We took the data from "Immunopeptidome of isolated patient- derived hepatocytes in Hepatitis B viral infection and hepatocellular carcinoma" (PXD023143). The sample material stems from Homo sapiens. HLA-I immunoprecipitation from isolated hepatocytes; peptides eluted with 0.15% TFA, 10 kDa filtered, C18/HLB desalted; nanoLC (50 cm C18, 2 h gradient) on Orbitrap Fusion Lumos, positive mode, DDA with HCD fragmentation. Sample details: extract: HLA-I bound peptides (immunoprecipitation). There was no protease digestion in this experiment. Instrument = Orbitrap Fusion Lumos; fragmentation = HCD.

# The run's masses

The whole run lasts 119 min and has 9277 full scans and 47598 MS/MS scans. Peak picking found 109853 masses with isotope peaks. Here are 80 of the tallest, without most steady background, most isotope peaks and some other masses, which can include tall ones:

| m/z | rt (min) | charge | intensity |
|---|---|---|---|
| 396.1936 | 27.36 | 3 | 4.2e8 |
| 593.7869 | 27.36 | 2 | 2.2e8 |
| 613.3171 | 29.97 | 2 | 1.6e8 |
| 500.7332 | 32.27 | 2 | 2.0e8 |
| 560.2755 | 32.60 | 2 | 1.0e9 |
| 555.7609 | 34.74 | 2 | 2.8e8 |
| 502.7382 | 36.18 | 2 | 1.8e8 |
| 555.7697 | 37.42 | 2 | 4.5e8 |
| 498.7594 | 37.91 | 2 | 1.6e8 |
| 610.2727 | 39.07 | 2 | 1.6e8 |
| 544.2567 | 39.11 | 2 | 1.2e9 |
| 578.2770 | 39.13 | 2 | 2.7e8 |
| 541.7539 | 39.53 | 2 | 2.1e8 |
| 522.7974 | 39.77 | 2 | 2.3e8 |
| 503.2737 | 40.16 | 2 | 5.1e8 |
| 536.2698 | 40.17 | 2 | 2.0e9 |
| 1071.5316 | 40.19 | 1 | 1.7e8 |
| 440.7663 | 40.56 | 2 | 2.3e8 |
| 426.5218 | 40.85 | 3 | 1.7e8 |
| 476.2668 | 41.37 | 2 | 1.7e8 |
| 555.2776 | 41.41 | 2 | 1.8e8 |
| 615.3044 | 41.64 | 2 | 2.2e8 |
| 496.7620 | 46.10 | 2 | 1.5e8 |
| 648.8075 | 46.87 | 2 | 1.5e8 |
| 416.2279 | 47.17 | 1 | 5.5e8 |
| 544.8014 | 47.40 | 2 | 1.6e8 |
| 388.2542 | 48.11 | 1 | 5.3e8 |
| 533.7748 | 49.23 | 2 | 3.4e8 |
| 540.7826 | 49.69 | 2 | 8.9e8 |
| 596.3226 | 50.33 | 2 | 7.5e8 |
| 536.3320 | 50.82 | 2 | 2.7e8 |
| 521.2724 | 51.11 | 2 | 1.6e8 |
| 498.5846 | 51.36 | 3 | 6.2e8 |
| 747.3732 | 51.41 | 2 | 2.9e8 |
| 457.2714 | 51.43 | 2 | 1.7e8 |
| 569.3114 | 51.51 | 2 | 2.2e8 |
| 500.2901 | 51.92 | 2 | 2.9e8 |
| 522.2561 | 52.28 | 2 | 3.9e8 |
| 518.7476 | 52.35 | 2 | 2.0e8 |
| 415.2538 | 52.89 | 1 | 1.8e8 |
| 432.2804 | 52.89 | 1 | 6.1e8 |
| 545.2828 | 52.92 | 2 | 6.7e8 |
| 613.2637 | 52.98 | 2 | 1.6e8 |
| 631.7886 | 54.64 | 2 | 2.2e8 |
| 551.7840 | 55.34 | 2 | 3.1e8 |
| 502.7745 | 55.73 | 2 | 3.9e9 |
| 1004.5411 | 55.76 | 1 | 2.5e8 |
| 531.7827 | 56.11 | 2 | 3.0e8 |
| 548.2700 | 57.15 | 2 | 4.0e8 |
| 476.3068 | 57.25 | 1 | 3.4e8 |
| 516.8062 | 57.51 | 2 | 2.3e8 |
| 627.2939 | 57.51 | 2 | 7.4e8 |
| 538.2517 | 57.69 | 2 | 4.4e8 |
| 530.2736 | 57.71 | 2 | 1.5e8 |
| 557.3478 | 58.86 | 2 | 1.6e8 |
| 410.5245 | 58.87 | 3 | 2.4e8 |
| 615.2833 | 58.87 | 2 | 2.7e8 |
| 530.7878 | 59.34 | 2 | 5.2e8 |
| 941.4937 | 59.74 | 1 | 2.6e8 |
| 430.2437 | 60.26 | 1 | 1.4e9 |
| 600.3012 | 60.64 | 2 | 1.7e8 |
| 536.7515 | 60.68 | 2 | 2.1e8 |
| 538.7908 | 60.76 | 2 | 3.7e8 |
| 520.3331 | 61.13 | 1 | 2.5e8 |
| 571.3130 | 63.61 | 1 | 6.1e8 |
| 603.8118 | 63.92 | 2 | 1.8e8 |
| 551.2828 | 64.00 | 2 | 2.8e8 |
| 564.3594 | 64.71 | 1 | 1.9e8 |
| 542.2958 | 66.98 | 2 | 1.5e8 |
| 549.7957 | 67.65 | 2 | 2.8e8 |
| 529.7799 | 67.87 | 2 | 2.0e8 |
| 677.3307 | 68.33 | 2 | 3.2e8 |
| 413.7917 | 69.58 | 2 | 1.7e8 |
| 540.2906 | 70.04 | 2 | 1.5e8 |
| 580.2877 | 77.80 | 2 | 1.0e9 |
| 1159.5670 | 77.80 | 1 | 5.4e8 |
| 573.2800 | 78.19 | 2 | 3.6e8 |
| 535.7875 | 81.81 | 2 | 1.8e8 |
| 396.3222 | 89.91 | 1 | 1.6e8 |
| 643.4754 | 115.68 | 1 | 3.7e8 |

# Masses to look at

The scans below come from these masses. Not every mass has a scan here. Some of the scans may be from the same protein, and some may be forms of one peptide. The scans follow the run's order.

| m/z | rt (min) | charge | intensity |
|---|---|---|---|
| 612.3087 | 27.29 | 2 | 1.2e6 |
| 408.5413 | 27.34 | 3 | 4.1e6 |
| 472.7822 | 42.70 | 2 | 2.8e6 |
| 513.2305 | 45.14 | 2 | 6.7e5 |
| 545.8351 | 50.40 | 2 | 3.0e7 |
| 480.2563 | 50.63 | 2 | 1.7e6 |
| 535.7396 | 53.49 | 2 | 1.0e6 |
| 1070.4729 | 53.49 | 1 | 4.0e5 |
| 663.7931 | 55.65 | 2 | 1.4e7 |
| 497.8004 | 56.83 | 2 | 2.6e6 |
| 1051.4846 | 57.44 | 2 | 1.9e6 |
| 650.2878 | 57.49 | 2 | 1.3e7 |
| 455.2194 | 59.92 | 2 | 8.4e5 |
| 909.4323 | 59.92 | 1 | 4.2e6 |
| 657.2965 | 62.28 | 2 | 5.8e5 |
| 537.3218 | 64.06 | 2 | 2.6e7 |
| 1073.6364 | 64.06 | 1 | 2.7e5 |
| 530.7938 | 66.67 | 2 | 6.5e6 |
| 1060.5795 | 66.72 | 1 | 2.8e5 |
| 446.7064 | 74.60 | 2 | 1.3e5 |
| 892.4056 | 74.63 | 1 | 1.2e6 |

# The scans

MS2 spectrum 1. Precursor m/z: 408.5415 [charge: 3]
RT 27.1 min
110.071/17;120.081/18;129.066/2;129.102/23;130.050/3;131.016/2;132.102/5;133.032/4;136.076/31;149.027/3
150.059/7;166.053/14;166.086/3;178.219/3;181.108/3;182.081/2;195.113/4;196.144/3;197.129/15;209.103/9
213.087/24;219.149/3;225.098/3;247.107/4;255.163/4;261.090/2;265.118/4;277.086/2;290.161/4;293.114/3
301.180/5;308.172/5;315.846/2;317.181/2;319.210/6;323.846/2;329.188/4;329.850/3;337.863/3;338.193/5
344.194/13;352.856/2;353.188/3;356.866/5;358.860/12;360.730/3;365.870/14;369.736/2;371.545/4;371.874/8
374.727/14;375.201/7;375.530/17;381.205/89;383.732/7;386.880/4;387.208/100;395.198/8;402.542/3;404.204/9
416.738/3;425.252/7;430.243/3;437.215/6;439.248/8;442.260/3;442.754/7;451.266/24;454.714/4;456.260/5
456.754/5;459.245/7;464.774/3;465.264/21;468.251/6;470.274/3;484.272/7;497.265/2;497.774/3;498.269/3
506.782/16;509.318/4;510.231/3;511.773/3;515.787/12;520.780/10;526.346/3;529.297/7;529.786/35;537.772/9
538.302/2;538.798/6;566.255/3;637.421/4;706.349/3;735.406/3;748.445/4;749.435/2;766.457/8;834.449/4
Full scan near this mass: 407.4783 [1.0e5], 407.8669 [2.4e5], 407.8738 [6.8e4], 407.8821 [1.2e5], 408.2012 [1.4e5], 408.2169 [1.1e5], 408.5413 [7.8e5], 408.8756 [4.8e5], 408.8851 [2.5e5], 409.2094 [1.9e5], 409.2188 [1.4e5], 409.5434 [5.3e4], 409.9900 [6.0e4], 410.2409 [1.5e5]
Ions assigned: 166.053 -> y1 +M[+15.9949] | 509.318 -> b4 | 255.163 -> b4++ | 637.421 -> b5 +K | 319.210 -> b5++ | 766.457 -> b6 +E | 383.732 -> b6++ | 465.264 -> b7++ +Y | 529.786 -> b8++ +E | 277.086 -> y2-H2O | 748.445 -> b6-H2O | 749.435 -> b6-NH3 | 374.727 -> b6-H2O++ | 456.260 -> b7-H2O++ | 456.754 -> b7-NH3++ | 520.780 -> b8-H2O++ | 197.129 -> a2 | 387.208 -> prec-CH4SO+++ | 402.542 -> prec-H2O+++ | 136.076 -> immonium Y
Call: [-17.0265]-QLKRKEYEM[+15.9949], 99%

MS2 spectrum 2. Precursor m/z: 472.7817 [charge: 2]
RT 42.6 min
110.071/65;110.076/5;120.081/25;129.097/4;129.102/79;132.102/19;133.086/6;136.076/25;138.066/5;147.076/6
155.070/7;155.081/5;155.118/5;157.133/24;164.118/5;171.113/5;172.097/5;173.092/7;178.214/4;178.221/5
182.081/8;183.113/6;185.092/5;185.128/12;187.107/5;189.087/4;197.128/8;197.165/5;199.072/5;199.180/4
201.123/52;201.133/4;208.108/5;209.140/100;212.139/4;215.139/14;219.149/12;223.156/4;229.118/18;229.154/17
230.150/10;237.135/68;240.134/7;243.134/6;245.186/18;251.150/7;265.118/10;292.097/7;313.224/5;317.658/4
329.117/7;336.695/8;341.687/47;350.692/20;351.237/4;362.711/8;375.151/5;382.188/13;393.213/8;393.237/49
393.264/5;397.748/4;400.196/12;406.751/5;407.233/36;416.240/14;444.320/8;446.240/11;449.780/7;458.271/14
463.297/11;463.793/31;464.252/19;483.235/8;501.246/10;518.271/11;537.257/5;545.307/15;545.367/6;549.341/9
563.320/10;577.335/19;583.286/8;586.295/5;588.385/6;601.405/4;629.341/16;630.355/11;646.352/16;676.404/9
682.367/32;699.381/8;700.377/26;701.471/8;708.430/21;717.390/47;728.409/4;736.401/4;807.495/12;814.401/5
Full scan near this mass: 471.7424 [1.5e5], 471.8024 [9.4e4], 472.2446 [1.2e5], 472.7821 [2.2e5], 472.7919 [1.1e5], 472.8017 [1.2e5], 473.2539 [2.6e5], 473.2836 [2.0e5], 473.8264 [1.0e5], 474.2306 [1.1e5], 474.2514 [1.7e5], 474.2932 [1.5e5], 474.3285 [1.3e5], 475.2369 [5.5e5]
Ions assigned: 132.102 -> y1 +L | 245.186 -> y2 +L | 444.320 -> y4 +KA | 545.367 -> y5 +T | 708.430 -> y6 +Y | 807.495 -> y7 +V | 237.135 -> b2 +HV | 400.196 -> b3 +Y | 501.246 -> b4 +T | 629.341 -> b5 +K | 700.377 -> b6 +A | 350.692 -> b6++ | 407.233 -> b7++ +L | 382.188 -> b3-H2O | 483.235 -> b4-H2O | 682.367 -> b6-H2O | 341.687 -> b6-H2O++ | 209.140 -> a2 | 313.224 -> KAL internal | 393.213 -> YTK internal | 464.252 -> YTKA internal | 110.071 -> immonium H | 136.076 -> immonium Y
Call: HVYTKALL, 99%

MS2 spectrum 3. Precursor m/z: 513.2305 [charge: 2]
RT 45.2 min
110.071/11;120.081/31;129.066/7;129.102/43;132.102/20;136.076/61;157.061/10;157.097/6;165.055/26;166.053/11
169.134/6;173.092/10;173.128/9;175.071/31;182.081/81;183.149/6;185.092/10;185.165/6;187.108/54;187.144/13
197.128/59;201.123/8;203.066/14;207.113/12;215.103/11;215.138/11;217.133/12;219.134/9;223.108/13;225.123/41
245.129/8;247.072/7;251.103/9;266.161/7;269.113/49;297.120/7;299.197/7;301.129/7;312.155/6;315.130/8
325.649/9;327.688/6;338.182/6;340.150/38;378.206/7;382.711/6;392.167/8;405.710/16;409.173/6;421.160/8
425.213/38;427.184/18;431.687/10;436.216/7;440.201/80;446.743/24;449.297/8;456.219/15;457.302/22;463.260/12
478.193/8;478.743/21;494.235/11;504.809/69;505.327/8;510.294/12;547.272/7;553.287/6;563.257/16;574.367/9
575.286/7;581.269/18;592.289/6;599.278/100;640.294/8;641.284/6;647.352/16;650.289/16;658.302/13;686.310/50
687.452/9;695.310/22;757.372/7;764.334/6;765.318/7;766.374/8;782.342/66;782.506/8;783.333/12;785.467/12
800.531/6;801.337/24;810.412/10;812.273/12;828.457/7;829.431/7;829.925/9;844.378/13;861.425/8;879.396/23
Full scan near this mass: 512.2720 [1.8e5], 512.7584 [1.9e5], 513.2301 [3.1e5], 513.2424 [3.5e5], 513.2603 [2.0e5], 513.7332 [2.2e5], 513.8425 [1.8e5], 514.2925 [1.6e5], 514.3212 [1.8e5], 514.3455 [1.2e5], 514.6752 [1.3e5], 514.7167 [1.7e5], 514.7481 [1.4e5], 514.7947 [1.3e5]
Ions assigned: 182.081 -> y1 +Y | 338.182 -> y2 +R | 425.213 -> y3 +S | 599.278 -> y5 +SS | 686.310 -> y6 +S | 801.337 -> y7 +D | 225.123 -> b2 +[-17.0265]-QL | 340.150 -> b3 +D | 427.184 -> b4 +S | 844.378 -> b8 | 494.235 -> y4-H2O | 581.269 -> y5-H2O | 783.333 -> y7-H2O | 392.167 -> y7-H2O++ | 207.113 -> b2-H2O | 409.173 -> b4-H2O | 197.128 -> a2 | 312.155 -> a3 | 136.076 -> immonium Y
Call: [-17.0265]-QLDSSSSRY, 99%

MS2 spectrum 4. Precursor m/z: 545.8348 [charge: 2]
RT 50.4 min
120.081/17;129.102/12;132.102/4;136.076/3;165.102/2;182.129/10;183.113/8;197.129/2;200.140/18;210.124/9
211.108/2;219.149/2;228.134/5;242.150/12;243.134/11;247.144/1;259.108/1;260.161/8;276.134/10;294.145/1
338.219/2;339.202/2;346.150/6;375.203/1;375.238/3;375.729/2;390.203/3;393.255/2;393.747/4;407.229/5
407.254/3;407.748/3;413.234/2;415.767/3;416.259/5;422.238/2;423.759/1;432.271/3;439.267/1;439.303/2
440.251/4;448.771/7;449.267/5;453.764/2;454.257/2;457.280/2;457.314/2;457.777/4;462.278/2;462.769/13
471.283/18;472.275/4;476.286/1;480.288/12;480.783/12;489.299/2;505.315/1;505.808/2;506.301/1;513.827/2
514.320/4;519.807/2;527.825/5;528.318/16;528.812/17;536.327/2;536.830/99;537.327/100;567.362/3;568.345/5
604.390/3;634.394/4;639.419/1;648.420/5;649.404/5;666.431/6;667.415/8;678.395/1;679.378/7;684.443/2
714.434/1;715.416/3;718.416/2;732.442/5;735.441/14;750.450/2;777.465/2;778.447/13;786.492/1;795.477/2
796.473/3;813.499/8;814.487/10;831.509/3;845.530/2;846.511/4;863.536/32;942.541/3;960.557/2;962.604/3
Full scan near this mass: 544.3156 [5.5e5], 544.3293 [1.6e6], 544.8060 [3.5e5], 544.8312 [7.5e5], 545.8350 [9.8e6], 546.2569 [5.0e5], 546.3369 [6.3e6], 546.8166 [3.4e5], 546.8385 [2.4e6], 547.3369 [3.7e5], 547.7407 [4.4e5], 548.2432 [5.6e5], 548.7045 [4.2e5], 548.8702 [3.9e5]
Ions assigned: 132.102 -> y1 +L | 260.161 -> y2 +Q | 407.229 -> y3 +F | 506.301 -> y4 +V | 634.394 -> y5 +K | 735.441 -> y6 +T | 863.536 -> y7 +K | 432.271 -> y7++ | 962.604 -> y8 +V | 228.134 -> b2 +QV | 457.280 -> b4 +KT | 684.443 -> b6 +KV | 831.509 -> b7 +F | 416.259 -> b7++ | 480.288 -> b8++ +Q | 242.150 -> y2-H2O | 243.134 -> y2-NH3 | 390.203 -> y3-NH3 | 718.416 -> y6-NH3 | 845.530 -> y7-H2O | 846.511 -> y7-NH3 | 423.759 -> y7-NH3++ | 210.124 -> b2-H2O | 211.108 -> b2-NH3 | 338.219 -> b3-H2O | 339.202 -> b3-NH3 | 439.267 -> b4-H2O | 440.251 -> b4-NH3 | 567.362 -> b5-H2O | 568.345 -> b5-NH3 | 666.431 -> b6-H2O | 667.415 -> b6-NH3 | 813.499 -> b7-H2O | 814.487 -> b7-NH3 | 407.254 -> b7-H2O++ | 407.748 -> b7-NH3++ | 942.541 -> b8-NH3 | 471.283 -> b8-H2O++ | 200.140 -> a2 | 536.830 -> prec-H2O++ | 537.327 -> prec-NH3++ | 219.149 -> VF-CO internal | 247.144 -> VF internal | 276.134 -> FQ internal | 375.203 -> VFQ internal | 375.238 -> KVF internal | 457.314 -> VKTK internal | 476.286 -> TKVF internal | 120.081 -> immonium F
Call: QVKTKVFQL, 99%

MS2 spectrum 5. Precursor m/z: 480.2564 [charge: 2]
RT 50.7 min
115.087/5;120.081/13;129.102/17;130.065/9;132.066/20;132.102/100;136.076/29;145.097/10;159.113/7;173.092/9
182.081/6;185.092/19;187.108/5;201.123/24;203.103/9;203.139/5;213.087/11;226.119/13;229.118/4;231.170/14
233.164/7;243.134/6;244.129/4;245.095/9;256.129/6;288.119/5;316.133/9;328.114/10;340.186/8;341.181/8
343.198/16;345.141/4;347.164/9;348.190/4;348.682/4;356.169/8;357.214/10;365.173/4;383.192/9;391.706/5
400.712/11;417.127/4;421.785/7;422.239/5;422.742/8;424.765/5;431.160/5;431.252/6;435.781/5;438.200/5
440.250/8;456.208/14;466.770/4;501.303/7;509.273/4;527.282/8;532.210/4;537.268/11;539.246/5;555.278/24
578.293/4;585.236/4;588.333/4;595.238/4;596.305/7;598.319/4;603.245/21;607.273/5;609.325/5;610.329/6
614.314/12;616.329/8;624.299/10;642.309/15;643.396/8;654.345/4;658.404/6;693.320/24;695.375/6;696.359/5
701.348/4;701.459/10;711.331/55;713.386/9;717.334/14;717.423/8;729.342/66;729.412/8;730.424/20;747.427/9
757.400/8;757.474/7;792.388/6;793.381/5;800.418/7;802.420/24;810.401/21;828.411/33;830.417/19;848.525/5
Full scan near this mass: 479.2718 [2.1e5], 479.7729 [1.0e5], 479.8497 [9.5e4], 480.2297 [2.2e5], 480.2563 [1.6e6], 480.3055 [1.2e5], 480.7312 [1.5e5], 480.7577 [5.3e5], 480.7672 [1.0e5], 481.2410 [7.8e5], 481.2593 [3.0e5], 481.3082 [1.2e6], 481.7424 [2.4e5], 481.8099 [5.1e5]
Ions assigned: 132.102 -> y1 +L | 231.170 -> y2 +V | 747.427 -> y7 | 422.742 -> y8++ +P | 213.087 -> b2 +DP | 328.114 -> b3 +D | 456.208 -> b4 +K | 555.278 -> b5 +V | 642.309 -> b6 +S | 729.342 -> b7 +S | 365.173 -> b7++ | 828.411 -> b8 +V | 729.412 -> y7-H2O | 438.200 -> b4-H2O | 537.268 -> b5-H2O | 624.299 -> b6-H2O | 711.331 -> b7-H2O | 356.169 -> b7-H2O++ | 810.401 -> b8-H2O | 185.092 -> a2 | 527.282 -> a5 | 614.314 -> a6 | 701.348 -> a7 | 800.418 -> a8 | 341.181 -> PDK internal | 343.198 -> DKV internal | 440.250 -> PDKV internal
Call: DPDKVSSVL, 99%

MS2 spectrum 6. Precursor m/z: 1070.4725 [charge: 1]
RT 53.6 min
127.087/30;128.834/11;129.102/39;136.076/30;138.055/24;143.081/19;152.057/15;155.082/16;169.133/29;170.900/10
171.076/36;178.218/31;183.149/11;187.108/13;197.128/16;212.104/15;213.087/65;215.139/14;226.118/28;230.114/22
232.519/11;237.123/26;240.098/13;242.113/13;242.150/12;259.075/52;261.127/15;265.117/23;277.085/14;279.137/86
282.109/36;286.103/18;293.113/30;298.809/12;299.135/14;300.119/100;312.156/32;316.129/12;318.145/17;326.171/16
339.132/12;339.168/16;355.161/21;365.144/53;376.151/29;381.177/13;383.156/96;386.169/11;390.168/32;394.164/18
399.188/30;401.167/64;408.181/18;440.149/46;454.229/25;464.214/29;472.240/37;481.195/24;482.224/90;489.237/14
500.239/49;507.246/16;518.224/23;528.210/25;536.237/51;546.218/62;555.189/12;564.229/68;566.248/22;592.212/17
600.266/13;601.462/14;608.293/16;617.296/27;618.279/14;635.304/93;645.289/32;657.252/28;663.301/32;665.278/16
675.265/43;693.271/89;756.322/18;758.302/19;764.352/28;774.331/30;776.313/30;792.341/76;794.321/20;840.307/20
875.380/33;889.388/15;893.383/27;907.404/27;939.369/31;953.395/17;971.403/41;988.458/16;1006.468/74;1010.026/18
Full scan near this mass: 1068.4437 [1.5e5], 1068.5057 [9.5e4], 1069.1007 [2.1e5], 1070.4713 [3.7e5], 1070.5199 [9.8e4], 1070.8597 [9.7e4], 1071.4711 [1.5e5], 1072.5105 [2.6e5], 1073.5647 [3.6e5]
Ions assigned: 279.137 -> y2 +M[+15.9949]I | 408.181 -> y3 +E | 971.403 -> y8 | 197.128 -> b2 +VP | 312.156 -> b3 +D | 399.188 -> b4 +S | 500.239 -> b5 +T | 663.301 -> b6 +Y | 792.341 -> b7 +E | 939.369 -> b8 +M[+15.9949] | 215.139 -> y2-CH4SO | 261.127 -> y2-H2O | 390.168 -> y3-H2O | 507.246 -> y4-CH4SO | 608.293 -> y5-CH4SO | 907.404 -> y8-CH4SO | 953.395 -> y8-H2O | 381.177 -> b4-H2O | 482.224 -> b5-H2O | 645.289 -> b6-H2O | 774.331 -> b7-H2O | 875.380 -> b8-CH4SO | 169.133 -> a2 | 472.240 -> a5 | 635.304 -> a6 | 764.352 -> a7 | 1006.468 -> prec-CH4SO | 282.109 -> PDS-H2O internal | 300.119 -> PDS internal | 376.151 -> TYE-H2O internal | 394.164 -> TYE internal | 401.167 -> PDST internal | 440.149 -> YEM[+15.9949] internal | 481.195 -> STYE internal | 564.229 -> PDSTY internal | 693.271 -> PDSTYE internal | 136.076 -> immonium Y
Call: VPDSTYEM[+15.9949]I, 99%

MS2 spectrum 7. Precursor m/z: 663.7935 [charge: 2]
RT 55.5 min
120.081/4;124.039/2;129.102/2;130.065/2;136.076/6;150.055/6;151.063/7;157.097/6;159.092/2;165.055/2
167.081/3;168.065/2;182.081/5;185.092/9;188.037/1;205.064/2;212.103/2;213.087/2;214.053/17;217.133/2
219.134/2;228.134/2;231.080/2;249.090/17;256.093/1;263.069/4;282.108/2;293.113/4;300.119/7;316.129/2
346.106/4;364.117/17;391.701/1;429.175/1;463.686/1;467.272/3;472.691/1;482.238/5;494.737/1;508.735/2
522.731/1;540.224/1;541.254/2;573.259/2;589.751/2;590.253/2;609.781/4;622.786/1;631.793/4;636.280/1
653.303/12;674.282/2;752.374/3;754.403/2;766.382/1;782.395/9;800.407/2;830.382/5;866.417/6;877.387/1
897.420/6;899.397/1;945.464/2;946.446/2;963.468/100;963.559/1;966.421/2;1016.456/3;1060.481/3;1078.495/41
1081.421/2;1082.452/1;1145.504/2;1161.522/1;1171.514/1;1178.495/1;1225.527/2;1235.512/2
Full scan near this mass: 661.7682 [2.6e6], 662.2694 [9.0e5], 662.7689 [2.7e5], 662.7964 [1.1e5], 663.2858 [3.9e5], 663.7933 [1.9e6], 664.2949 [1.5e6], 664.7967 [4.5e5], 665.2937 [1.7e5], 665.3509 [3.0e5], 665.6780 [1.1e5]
Ions assigned: 182.081 -> y1 +Y | 653.303 -> y4 +RWE | 752.374 -> y5 +V | 866.417 -> y6 +N | 963.468 -> y7 +P | 482.238 -> y7++ | 1078.495 -> y8 +D | 1225.527 -> y9 +M[+15.9949] | 249.090 -> b2 +TM[+15.9949] | 364.117 -> b3 +D | 674.282 -> b6 +PNV | 830.382 -> b7 +R | 1016.456 -> b8 +W | 508.735 -> b8++ | 1145.504 -> b9 +E | 573.259 -> b9++ | 293.113 -> y2-H2O | 636.280 -> y4-NH3 | 945.464 -> y7-H2O | 946.446 -> y7-NH3 | 1060.481 -> y8-H2O | 185.092 -> b2-CH4SO | 231.080 -> b2-H2O | 300.119 -> b3-CH4SO | 346.106 -> b3-H2O | 766.382 -> b7-CH4SO | 631.793 -> prec-CH4SO++ | 212.103 -> PN internal | 213.087 -> DP internal | 263.069 -> M[+15.9949]D internal | 316.129 -> WE internal | 467.272 -> PNVR internal | 782.395 -> PNVRWE internal | 136.076 -> immonium Y | 159.092 -> immonium W
Call: TM[+15.9949]DPNVRWEY, 99%

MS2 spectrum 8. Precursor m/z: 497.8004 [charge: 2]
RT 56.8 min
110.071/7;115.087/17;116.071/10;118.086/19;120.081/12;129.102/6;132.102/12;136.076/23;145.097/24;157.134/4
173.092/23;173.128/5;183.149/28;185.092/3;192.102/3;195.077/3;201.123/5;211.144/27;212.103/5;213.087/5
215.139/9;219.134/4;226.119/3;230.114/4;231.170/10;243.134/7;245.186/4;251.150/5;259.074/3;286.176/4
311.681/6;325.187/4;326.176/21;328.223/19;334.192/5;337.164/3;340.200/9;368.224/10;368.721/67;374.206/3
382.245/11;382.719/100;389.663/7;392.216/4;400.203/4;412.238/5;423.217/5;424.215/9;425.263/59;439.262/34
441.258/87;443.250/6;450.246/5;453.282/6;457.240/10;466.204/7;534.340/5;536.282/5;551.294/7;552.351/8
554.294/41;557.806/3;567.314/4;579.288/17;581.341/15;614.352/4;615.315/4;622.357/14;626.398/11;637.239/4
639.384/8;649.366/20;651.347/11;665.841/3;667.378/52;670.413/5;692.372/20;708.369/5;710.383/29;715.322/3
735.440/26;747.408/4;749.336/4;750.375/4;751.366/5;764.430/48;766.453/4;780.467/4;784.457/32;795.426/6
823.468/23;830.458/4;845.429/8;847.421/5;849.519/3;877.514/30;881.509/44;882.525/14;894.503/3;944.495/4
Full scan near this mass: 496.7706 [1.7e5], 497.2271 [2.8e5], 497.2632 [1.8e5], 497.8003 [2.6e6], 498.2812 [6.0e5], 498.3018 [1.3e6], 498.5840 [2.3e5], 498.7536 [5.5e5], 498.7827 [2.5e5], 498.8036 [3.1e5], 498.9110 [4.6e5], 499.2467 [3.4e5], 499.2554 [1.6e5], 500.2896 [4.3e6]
Ions assigned: 118.086 -> y1 +V | 231.170 -> y2 +L | 328.223 -> y3 +P | 443.250 -> y4 +D | 670.413 -> y6 +KV | 784.457 -> y7 +N | 881.509 -> y8 +P | 441.258 -> y8++ | 211.144 -> b2 +LP | 325.187 -> b3 +N | 453.282 -> b4 +K | 552.351 -> b5 +V | 667.378 -> b6 +D | 334.192 -> b6++ | 764.430 -> b7 +P | 382.719 -> b7++ | 877.514 -> b8 +L | 439.262 -> b8++ | 766.453 -> y7-H2O | 534.340 -> b5-H2O | 649.366 -> b6-H2O | 747.408 -> b7-NH3 | 374.206 -> b7-NH3++ | 183.149 -> a2 | 639.384 -> a6 | 849.519 -> a8 | 185.092 -> DP-CO internal | 212.103 -> PN internal | 213.087 -> DP internal | 340.200 -> PNK internal | 457.240 -> NKVD internal | 554.294 -> PNKVD internal | 651.347 -> PNKVDP internal
Call: LPNKVDPLV, 99%

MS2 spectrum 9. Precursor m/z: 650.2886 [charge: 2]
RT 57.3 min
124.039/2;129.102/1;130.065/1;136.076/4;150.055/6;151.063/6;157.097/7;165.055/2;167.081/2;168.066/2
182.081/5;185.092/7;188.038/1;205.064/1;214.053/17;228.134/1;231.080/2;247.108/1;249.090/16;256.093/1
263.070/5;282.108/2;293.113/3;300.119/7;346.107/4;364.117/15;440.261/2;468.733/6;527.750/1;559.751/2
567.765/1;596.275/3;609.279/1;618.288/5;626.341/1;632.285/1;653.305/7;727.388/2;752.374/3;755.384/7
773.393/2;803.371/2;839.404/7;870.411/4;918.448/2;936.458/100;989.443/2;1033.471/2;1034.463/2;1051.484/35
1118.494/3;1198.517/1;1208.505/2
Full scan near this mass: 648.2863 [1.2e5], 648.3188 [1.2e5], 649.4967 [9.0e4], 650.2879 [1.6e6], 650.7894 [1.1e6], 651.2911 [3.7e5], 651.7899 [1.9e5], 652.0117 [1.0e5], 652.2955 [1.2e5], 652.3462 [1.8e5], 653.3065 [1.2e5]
Ions assigned: 182.081 -> y1 +Y | 653.305 -> y4 +RWE | 752.374 -> y5 +V | 839.404 -> y6 +S | 936.458 -> y7 +P | 468.733 -> y7++ | 1051.484 -> y8 +D | 1198.517 -> y9 +M[+15.9949] | 249.090 -> b2 +TM[+15.9949] | 364.117 -> b3 +D | 803.371 -> b7 | 989.443 -> b8 +W | 1118.494 -> b9 +E | 559.751 -> b9++ | 293.113 -> y2-H2O | 918.448 -> y7-H2O | 1033.471 -> y8-H2O | 1034.463 -> y8-NH3 | 185.092 -> b2-CH4SO | 231.080 -> b2-H2O | 300.119 -> b3-CH4SO | 346.107 -> b3-H2O | 618.288 -> prec-CH4SO++ | 263.070 -> M[+15.9949]D internal | 440.261 -> PSVR internal | 626.341 -> PSVRW internal | 755.384 -> PSVRWE internal | 136.076 -> immonium Y
Call: TM[+15.9949]DPSVRWEY, 99%

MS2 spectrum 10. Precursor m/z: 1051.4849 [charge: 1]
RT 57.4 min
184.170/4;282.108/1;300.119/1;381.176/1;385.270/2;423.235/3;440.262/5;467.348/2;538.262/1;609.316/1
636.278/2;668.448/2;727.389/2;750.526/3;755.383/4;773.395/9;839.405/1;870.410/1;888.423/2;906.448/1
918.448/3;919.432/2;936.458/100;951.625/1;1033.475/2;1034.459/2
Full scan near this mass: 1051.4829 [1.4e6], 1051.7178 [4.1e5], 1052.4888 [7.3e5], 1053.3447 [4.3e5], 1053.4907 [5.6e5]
Against scan 9, the neutral mass is about 248.09 Da lighter. Shared peaks include scan 9's y6 and y7. Shifted by that mass: scan 9's b9 to 870.410 (b7 here).
Ions assigned: 839.405 -> y6 | 936.458 -> y7 +P | 300.119 -> b3 +DPS | 870.410 -> b7 | 636.278 -> y4-NH3 | 918.448 -> y7-H2O | 919.432 -> y7-NH3 | 381.176 -> b4-H2O | 538.262 -> b5-NH3 | 1033.475 -> prec-H2O | 1034.459 -> prec-NH3 | 440.262 -> PSVR internal | 755.383 -> PSVRWE internal
Call: DPSVRWEY, 99%

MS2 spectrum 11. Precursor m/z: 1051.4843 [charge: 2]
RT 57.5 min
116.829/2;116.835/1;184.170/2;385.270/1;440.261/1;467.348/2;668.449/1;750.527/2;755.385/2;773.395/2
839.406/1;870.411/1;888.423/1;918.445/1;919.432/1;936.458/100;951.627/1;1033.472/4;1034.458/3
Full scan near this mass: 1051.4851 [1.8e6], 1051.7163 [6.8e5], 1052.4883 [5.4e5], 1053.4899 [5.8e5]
Ions assigned: 839.406 -> y6 | 936.458 -> y7 +P | 918.445 -> y7-H2O | 919.432 -> y7-NH3 | 1033.472 -> b8-H2O | 1034.458 -> b8-NH3 | 440.261 -> PSVR internal | 755.385 -> PSVRWE internal
Call: IRPWCYTMDPSVRWEY, 60%

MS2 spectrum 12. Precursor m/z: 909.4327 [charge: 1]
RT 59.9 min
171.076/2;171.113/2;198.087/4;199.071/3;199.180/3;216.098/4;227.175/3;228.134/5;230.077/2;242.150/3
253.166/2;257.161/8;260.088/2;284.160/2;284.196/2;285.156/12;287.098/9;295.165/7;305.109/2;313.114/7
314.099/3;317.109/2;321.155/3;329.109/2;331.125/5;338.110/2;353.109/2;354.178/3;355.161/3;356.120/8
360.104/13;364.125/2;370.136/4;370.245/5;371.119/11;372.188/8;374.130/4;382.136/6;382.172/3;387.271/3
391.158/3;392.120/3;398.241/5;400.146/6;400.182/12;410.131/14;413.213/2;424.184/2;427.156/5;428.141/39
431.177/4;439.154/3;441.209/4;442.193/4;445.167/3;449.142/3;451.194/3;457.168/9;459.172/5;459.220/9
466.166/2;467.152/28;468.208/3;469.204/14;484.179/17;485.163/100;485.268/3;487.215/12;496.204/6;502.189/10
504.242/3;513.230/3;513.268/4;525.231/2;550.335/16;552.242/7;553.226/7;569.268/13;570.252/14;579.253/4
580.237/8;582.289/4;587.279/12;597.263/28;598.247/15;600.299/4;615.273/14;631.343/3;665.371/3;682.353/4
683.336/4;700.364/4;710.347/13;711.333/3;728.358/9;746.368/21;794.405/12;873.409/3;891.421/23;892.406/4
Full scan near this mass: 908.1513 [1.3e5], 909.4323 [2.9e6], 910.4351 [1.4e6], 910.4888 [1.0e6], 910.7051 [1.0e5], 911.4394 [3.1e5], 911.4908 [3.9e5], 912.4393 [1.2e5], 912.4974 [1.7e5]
Ions assigned: 295.165 -> y2 +LY | 216.098 -> b2 +QS | 331.125 -> b3 +D | 445.167 -> b5 +GG | 502.189 -> b6 +G | 615.273 -> b7 +L | 728.358 -> b8 +L | 370.136 -> b4-H2O | 371.119 -> b4-NH3 | 427.156 -> b5-H2O | 428.141 -> b5-NH3 | 484.179 -> b6-H2O | 485.163 -> b6-NH3 | 597.263 -> b7-H2O | 598.247 -> b7-NH3 | 710.347 -> b8-H2O | 711.333 -> b8-NH3 | 587.279 -> a7 | 700.364 -> a8 | 891.421 -> prec-H2O | 892.406 -> prec-NH3 | 171.113 -> GL internal | 199.180 -> LL-CO internal | 227.175 -> LL internal | 228.134 -> GGL internal | 230.077 -> DGG internal | 260.088 -> SDG internal | 284.196 -> GLL internal | 285.156 -> GGGL internal | 287.098 -> DGGG internal | 317.109 -> SDGG internal
Call: QSDGGGLLY, 99%

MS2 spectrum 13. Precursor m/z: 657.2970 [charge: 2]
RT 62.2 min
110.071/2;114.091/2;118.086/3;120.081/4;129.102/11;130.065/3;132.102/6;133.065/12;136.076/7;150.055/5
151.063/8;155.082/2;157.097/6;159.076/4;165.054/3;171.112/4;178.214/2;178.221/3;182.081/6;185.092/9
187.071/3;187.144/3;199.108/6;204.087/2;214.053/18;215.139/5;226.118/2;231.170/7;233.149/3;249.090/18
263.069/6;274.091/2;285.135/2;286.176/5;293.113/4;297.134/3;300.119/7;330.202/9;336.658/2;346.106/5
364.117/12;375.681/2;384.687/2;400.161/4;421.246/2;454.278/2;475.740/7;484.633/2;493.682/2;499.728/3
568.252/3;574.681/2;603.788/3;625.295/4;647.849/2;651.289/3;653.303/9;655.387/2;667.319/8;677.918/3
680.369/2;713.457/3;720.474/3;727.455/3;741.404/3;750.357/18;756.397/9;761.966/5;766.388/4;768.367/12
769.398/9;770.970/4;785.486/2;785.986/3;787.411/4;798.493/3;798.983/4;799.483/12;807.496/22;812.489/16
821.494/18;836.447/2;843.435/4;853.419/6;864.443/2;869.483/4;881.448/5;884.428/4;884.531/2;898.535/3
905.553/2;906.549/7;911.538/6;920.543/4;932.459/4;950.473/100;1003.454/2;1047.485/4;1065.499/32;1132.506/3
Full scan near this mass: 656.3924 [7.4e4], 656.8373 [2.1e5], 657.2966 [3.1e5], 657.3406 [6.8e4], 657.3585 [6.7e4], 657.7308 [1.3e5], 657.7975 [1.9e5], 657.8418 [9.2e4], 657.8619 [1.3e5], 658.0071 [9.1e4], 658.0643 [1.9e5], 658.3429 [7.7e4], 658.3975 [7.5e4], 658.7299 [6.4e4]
Ions assigned: 182.081 -> y1 +Y | 653.303 -> y4 +RWE | 766.388 -> y5 +I | 853.419 -> y6 +S | 950.473 -> y7 +P | 475.740 -> y7++ | 1065.499 -> y8 +D | 249.090 -> b2 +TM[+15.9949] | 364.117 -> b3 +D | 1132.506 -> b9 | 293.113 -> y2-H2O | 932.459 -> y7-H2O | 1047.485 -> y8-H2O | 185.092 -> b2-CH4SO | 300.119 -> b3-CH4SO | 346.106 -> b3-H2O | 625.295 -> prec-CH4SO++ | 454.278 -> PSIR internal | 769.398 -> PSIRWE internal | 136.076 -> immonium Y
Call: TM[+15.9949]DPSIRWEY, 99%

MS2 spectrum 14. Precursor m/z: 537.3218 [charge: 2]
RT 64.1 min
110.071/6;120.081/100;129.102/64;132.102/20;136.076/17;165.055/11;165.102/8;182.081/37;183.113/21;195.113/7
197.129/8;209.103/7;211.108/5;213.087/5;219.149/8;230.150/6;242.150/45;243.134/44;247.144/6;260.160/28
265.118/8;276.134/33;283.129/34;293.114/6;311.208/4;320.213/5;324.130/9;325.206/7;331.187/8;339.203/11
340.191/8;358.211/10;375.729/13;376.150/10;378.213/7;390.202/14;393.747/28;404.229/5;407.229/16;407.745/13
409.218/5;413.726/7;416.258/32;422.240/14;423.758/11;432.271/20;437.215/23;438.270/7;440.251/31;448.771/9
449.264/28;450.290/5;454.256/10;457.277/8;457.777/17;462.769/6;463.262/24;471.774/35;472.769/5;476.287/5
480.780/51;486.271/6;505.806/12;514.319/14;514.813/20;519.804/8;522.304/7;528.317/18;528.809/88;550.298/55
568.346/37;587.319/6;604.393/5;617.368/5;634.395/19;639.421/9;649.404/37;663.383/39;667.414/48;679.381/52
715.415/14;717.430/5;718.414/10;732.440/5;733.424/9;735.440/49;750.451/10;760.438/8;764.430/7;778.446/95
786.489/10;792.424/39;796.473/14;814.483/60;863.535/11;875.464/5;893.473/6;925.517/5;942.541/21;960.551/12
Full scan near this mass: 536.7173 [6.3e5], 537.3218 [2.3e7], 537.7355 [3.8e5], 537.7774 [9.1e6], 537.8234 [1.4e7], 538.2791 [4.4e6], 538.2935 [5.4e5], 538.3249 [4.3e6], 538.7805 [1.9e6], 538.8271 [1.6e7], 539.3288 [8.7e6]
Compared with scan 4, this peptide measures about 17.03 Da lighter. The peaks in common include scan 4's y1, y2, y3, y5, y6, y7 and y7++. Moved by the same mass, divided by the ion's charge: scan 4's b2 to 211.108, b4 to 440.251, b6 to 667.414, b7 to 814.483, b7++ to 407.745.
Ions assigned: 132.102 -> y1 +L | 260.160 -> y2 +Q | 407.229 -> y3 +F | 634.395 -> y5 +KV | 735.440 -> y6 +T | 863.535 -> y7 +K | 432.271 -> y7++ | 211.108 -> b2 +[-17.0265]-QV | 339.203 -> b3 +K | 440.251 -> b4 +T | 568.346 -> b5 +K | 667.414 -> b6 +V | 814.483 -> b7 +F | 407.745 -> b7++ | 942.541 -> b8 +Q | 471.774 -> b8++ | 242.150 -> y2-H2O | 243.134 -> y2-NH3 | 390.202 -> y3-NH3 | 617.368 -> y5-NH3 | 717.430 -> y6-H2O | 718.414 -> y6-NH3 | 423.758 -> y7-NH3++ | 422.240 -> b4-H2O | 649.404 -> b6-H2O | 325.206 -> b6-H2O++ | 796.473 -> b7-H2O | 925.517 -> b8-NH3 | 462.769 -> b8-H2O++ | 463.262 -> b8-NH3++ | 183.113 -> a2 | 311.208 -> a3 | 639.421 -> a6 | 786.489 -> a7 | 528.317 -> prec-H2O++ | 528.809 -> prec-NH3++ | 219.149 -> VF-CO internal | 230.150 -> KT internal | 247.144 -> VF internal | 276.134 -> FQ internal | 476.287 -> TKVF internal | 120.081 -> immonium F
Call: [-17.0265]-QVKTKVFQL, 99%

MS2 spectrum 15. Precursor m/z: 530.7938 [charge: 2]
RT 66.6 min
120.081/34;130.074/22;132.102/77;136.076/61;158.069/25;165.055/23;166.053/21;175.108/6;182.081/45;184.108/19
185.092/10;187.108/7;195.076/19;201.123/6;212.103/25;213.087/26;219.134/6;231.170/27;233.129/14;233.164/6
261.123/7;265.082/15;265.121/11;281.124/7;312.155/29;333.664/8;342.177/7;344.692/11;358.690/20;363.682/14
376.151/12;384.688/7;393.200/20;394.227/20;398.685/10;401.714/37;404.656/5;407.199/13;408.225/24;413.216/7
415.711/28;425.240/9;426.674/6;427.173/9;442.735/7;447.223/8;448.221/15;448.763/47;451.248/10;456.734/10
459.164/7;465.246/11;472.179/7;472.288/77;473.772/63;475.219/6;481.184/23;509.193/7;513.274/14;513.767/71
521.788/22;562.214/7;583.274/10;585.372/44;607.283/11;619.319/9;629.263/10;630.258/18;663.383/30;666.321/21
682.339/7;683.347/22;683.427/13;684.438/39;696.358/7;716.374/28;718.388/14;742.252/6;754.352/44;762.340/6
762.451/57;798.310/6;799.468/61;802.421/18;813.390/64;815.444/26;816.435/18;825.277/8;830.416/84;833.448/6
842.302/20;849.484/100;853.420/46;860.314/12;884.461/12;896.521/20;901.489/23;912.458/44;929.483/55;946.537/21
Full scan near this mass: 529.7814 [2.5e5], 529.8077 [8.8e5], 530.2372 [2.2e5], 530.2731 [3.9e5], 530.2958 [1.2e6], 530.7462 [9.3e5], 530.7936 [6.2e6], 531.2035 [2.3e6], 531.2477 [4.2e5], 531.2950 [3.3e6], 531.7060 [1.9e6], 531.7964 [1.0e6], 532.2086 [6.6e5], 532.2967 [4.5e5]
Ions assigned: 132.102 -> y1 +L | 231.170 -> y2 +V | 663.383 -> y5 +REF | 762.451 -> y6 +V | 849.484 -> y7 +S | 425.240 -> y7++ | 946.537 -> y8 +P | 473.772 -> y8++ | 212.103 -> b2 +NP | 683.347 -> b6 | 342.177 -> b6++ | 830.416 -> b7 +F | 415.711 -> b7++ | 929.483 -> b8 +V | 465.246 -> b8++ | 195.076 -> b2-NH3 | 281.124 -> b3-H2O | 666.321 -> b6-NH3 | 333.664 -> b6-NH3++ | 813.390 -> b7-NH3 | 407.199 -> b7-NH3++ | 912.458 -> b8-NH3 | 456.734 -> b8-NH3++ | 184.108 -> a2 | 802.421 -> a7 | 901.489 -> a8 | 521.788 -> prec-H2O++ | 716.374 -> PSVREF internal | 120.081 -> immonium F
Call: NPSVREFVL, 99%
Likely interfering peptide: YPDVLPSRL (2+, m/z 530.30): 261.123 -> b2 | 376.151 -> b3 | 472.288 -> y4 | 475.219 -> b4 | 585.372 -> y5 | 684.438 -> y6 | 799.468 -> y7 | 896.521 -> y8

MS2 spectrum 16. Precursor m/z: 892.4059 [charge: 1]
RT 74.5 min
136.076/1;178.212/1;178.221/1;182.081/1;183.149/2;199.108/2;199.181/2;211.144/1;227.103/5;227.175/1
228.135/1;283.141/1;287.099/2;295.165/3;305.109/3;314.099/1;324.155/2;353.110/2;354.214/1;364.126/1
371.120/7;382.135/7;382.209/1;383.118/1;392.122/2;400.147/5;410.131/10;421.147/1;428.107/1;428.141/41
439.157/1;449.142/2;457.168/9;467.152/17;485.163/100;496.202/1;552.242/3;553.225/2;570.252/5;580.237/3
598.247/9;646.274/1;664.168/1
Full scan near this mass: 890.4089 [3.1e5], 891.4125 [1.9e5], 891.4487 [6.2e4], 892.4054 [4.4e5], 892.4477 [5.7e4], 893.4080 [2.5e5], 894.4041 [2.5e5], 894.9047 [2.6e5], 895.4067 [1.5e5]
Against scan 12, this peptide measures about 17.03 Da lighter. Recurring here: that scan's y2. Shifted by that mass: scan 12's b3 to 314.099, b5 to 428.141, b6 to 485.163, b7 to 598.247.
Ions assigned: 182.081 -> y1 +Y | 295.165 -> y2 +L | 314.099 -> b3 +[-17.0265]-QSD | 371.120 -> b4 +G | 428.141 -> b5 +G | 485.163 -> b6 +G | 598.247 -> b7 +L | 353.110 -> b4-H2O | 410.131 -> b5-H2O | 467.152 -> b6-H2O | 580.237 -> b7-H2O | 400.147 -> a5 | 457.168 -> a6 | 570.252 -> a7 | 199.181 -> LL-CO internal | 227.175 -> LL internal | 228.135 -> GGL internal | 287.099 -> DGGG internal | 136.076 -> immonium Y
Call: [-17.0265]-QSDGGGLLY, 99%

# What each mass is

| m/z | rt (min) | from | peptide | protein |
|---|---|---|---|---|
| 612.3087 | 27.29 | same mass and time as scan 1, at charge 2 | [-17.0265]-QLKRKEYEM[+15.9949] | A2M |
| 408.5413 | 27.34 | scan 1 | [-17.0265]-QLKRKEYEM[+15.9949] | A2M |
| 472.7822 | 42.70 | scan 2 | HVYTKALL | A2M (or a close relative) |
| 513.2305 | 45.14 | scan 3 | [-17.0265]-QLDSSSSRY | COG1 |
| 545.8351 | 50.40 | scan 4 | QVKTKVFQL | A2M |
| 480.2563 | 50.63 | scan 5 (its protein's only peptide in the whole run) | DPDKVSSVL | CYGB (rests on one peptide) |
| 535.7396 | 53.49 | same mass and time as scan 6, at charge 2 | VPDSTYEM[+15.9949]I | PSMC5 |
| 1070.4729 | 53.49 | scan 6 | VPDSTYEM[+15.9949]I | PSMC5 |
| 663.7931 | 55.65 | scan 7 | TM[+15.9949]DPNVRWEY | LPA |
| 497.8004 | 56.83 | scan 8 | LPNKVDPLV | PSMC5 |
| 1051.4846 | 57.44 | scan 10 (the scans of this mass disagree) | DPSVRWEY | LPA (or a close relative) |
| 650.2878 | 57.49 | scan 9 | TM[+15.9949]DPSVRWEY | LPA |
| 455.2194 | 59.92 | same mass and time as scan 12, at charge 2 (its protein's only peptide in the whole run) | QSDGGGLLY | DYM (rests on one peptide) |
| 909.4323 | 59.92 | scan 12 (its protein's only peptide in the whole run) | QSDGGGLLY | DYM (rests on one peptide) |
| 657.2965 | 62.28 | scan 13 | TM[+15.9949]DPSIRWEY | LPA |
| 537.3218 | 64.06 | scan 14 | [-17.0265]-QVKTKVFQL | A2M |
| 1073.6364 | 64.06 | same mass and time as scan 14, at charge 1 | [-17.0265]-QVKTKVFQL | A2M |
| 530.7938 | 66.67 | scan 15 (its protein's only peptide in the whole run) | NPSVREFVL | IDO1 (rests on one peptide) |
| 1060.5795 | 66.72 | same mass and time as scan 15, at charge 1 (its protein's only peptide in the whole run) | NPSVREFVL | IDO1 (rests on one peptide) |
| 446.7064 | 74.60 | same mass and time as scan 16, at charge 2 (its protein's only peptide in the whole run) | [-17.0265]-QSDGGGLLY | DYM (rests on one peptide) |
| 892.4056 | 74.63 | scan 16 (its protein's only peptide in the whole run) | [-17.0265]-QSDGGGLLY | DYM (rests on one peptide) |

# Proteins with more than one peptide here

- Scans 1, 2, 4 and 14: 3 peptides of Alpha-2-macroglobulin (A2M, P01023). These scans cover residues 303-318 and 1143-1150 of its 1474 residues. 1 of the peptides could also come from a close relative.
- Scans 6 and 8: 2 peptides of 26S proteasome regulatory subunit 8 (PSMC5, P62195). These scans cover residues 127-135 and 143-151 of its 406 residues.
- Scans 7, 9, 10 and 13: 4 peptides of Apolipoprotein(a) (LPA, P08519). These scans cover residues 890-897, 1116-1125, 1230-1239 and 1678-1687 of its 2040 residues. 1 of the peptides could also come from a close relative. Scan 11 may belong here too.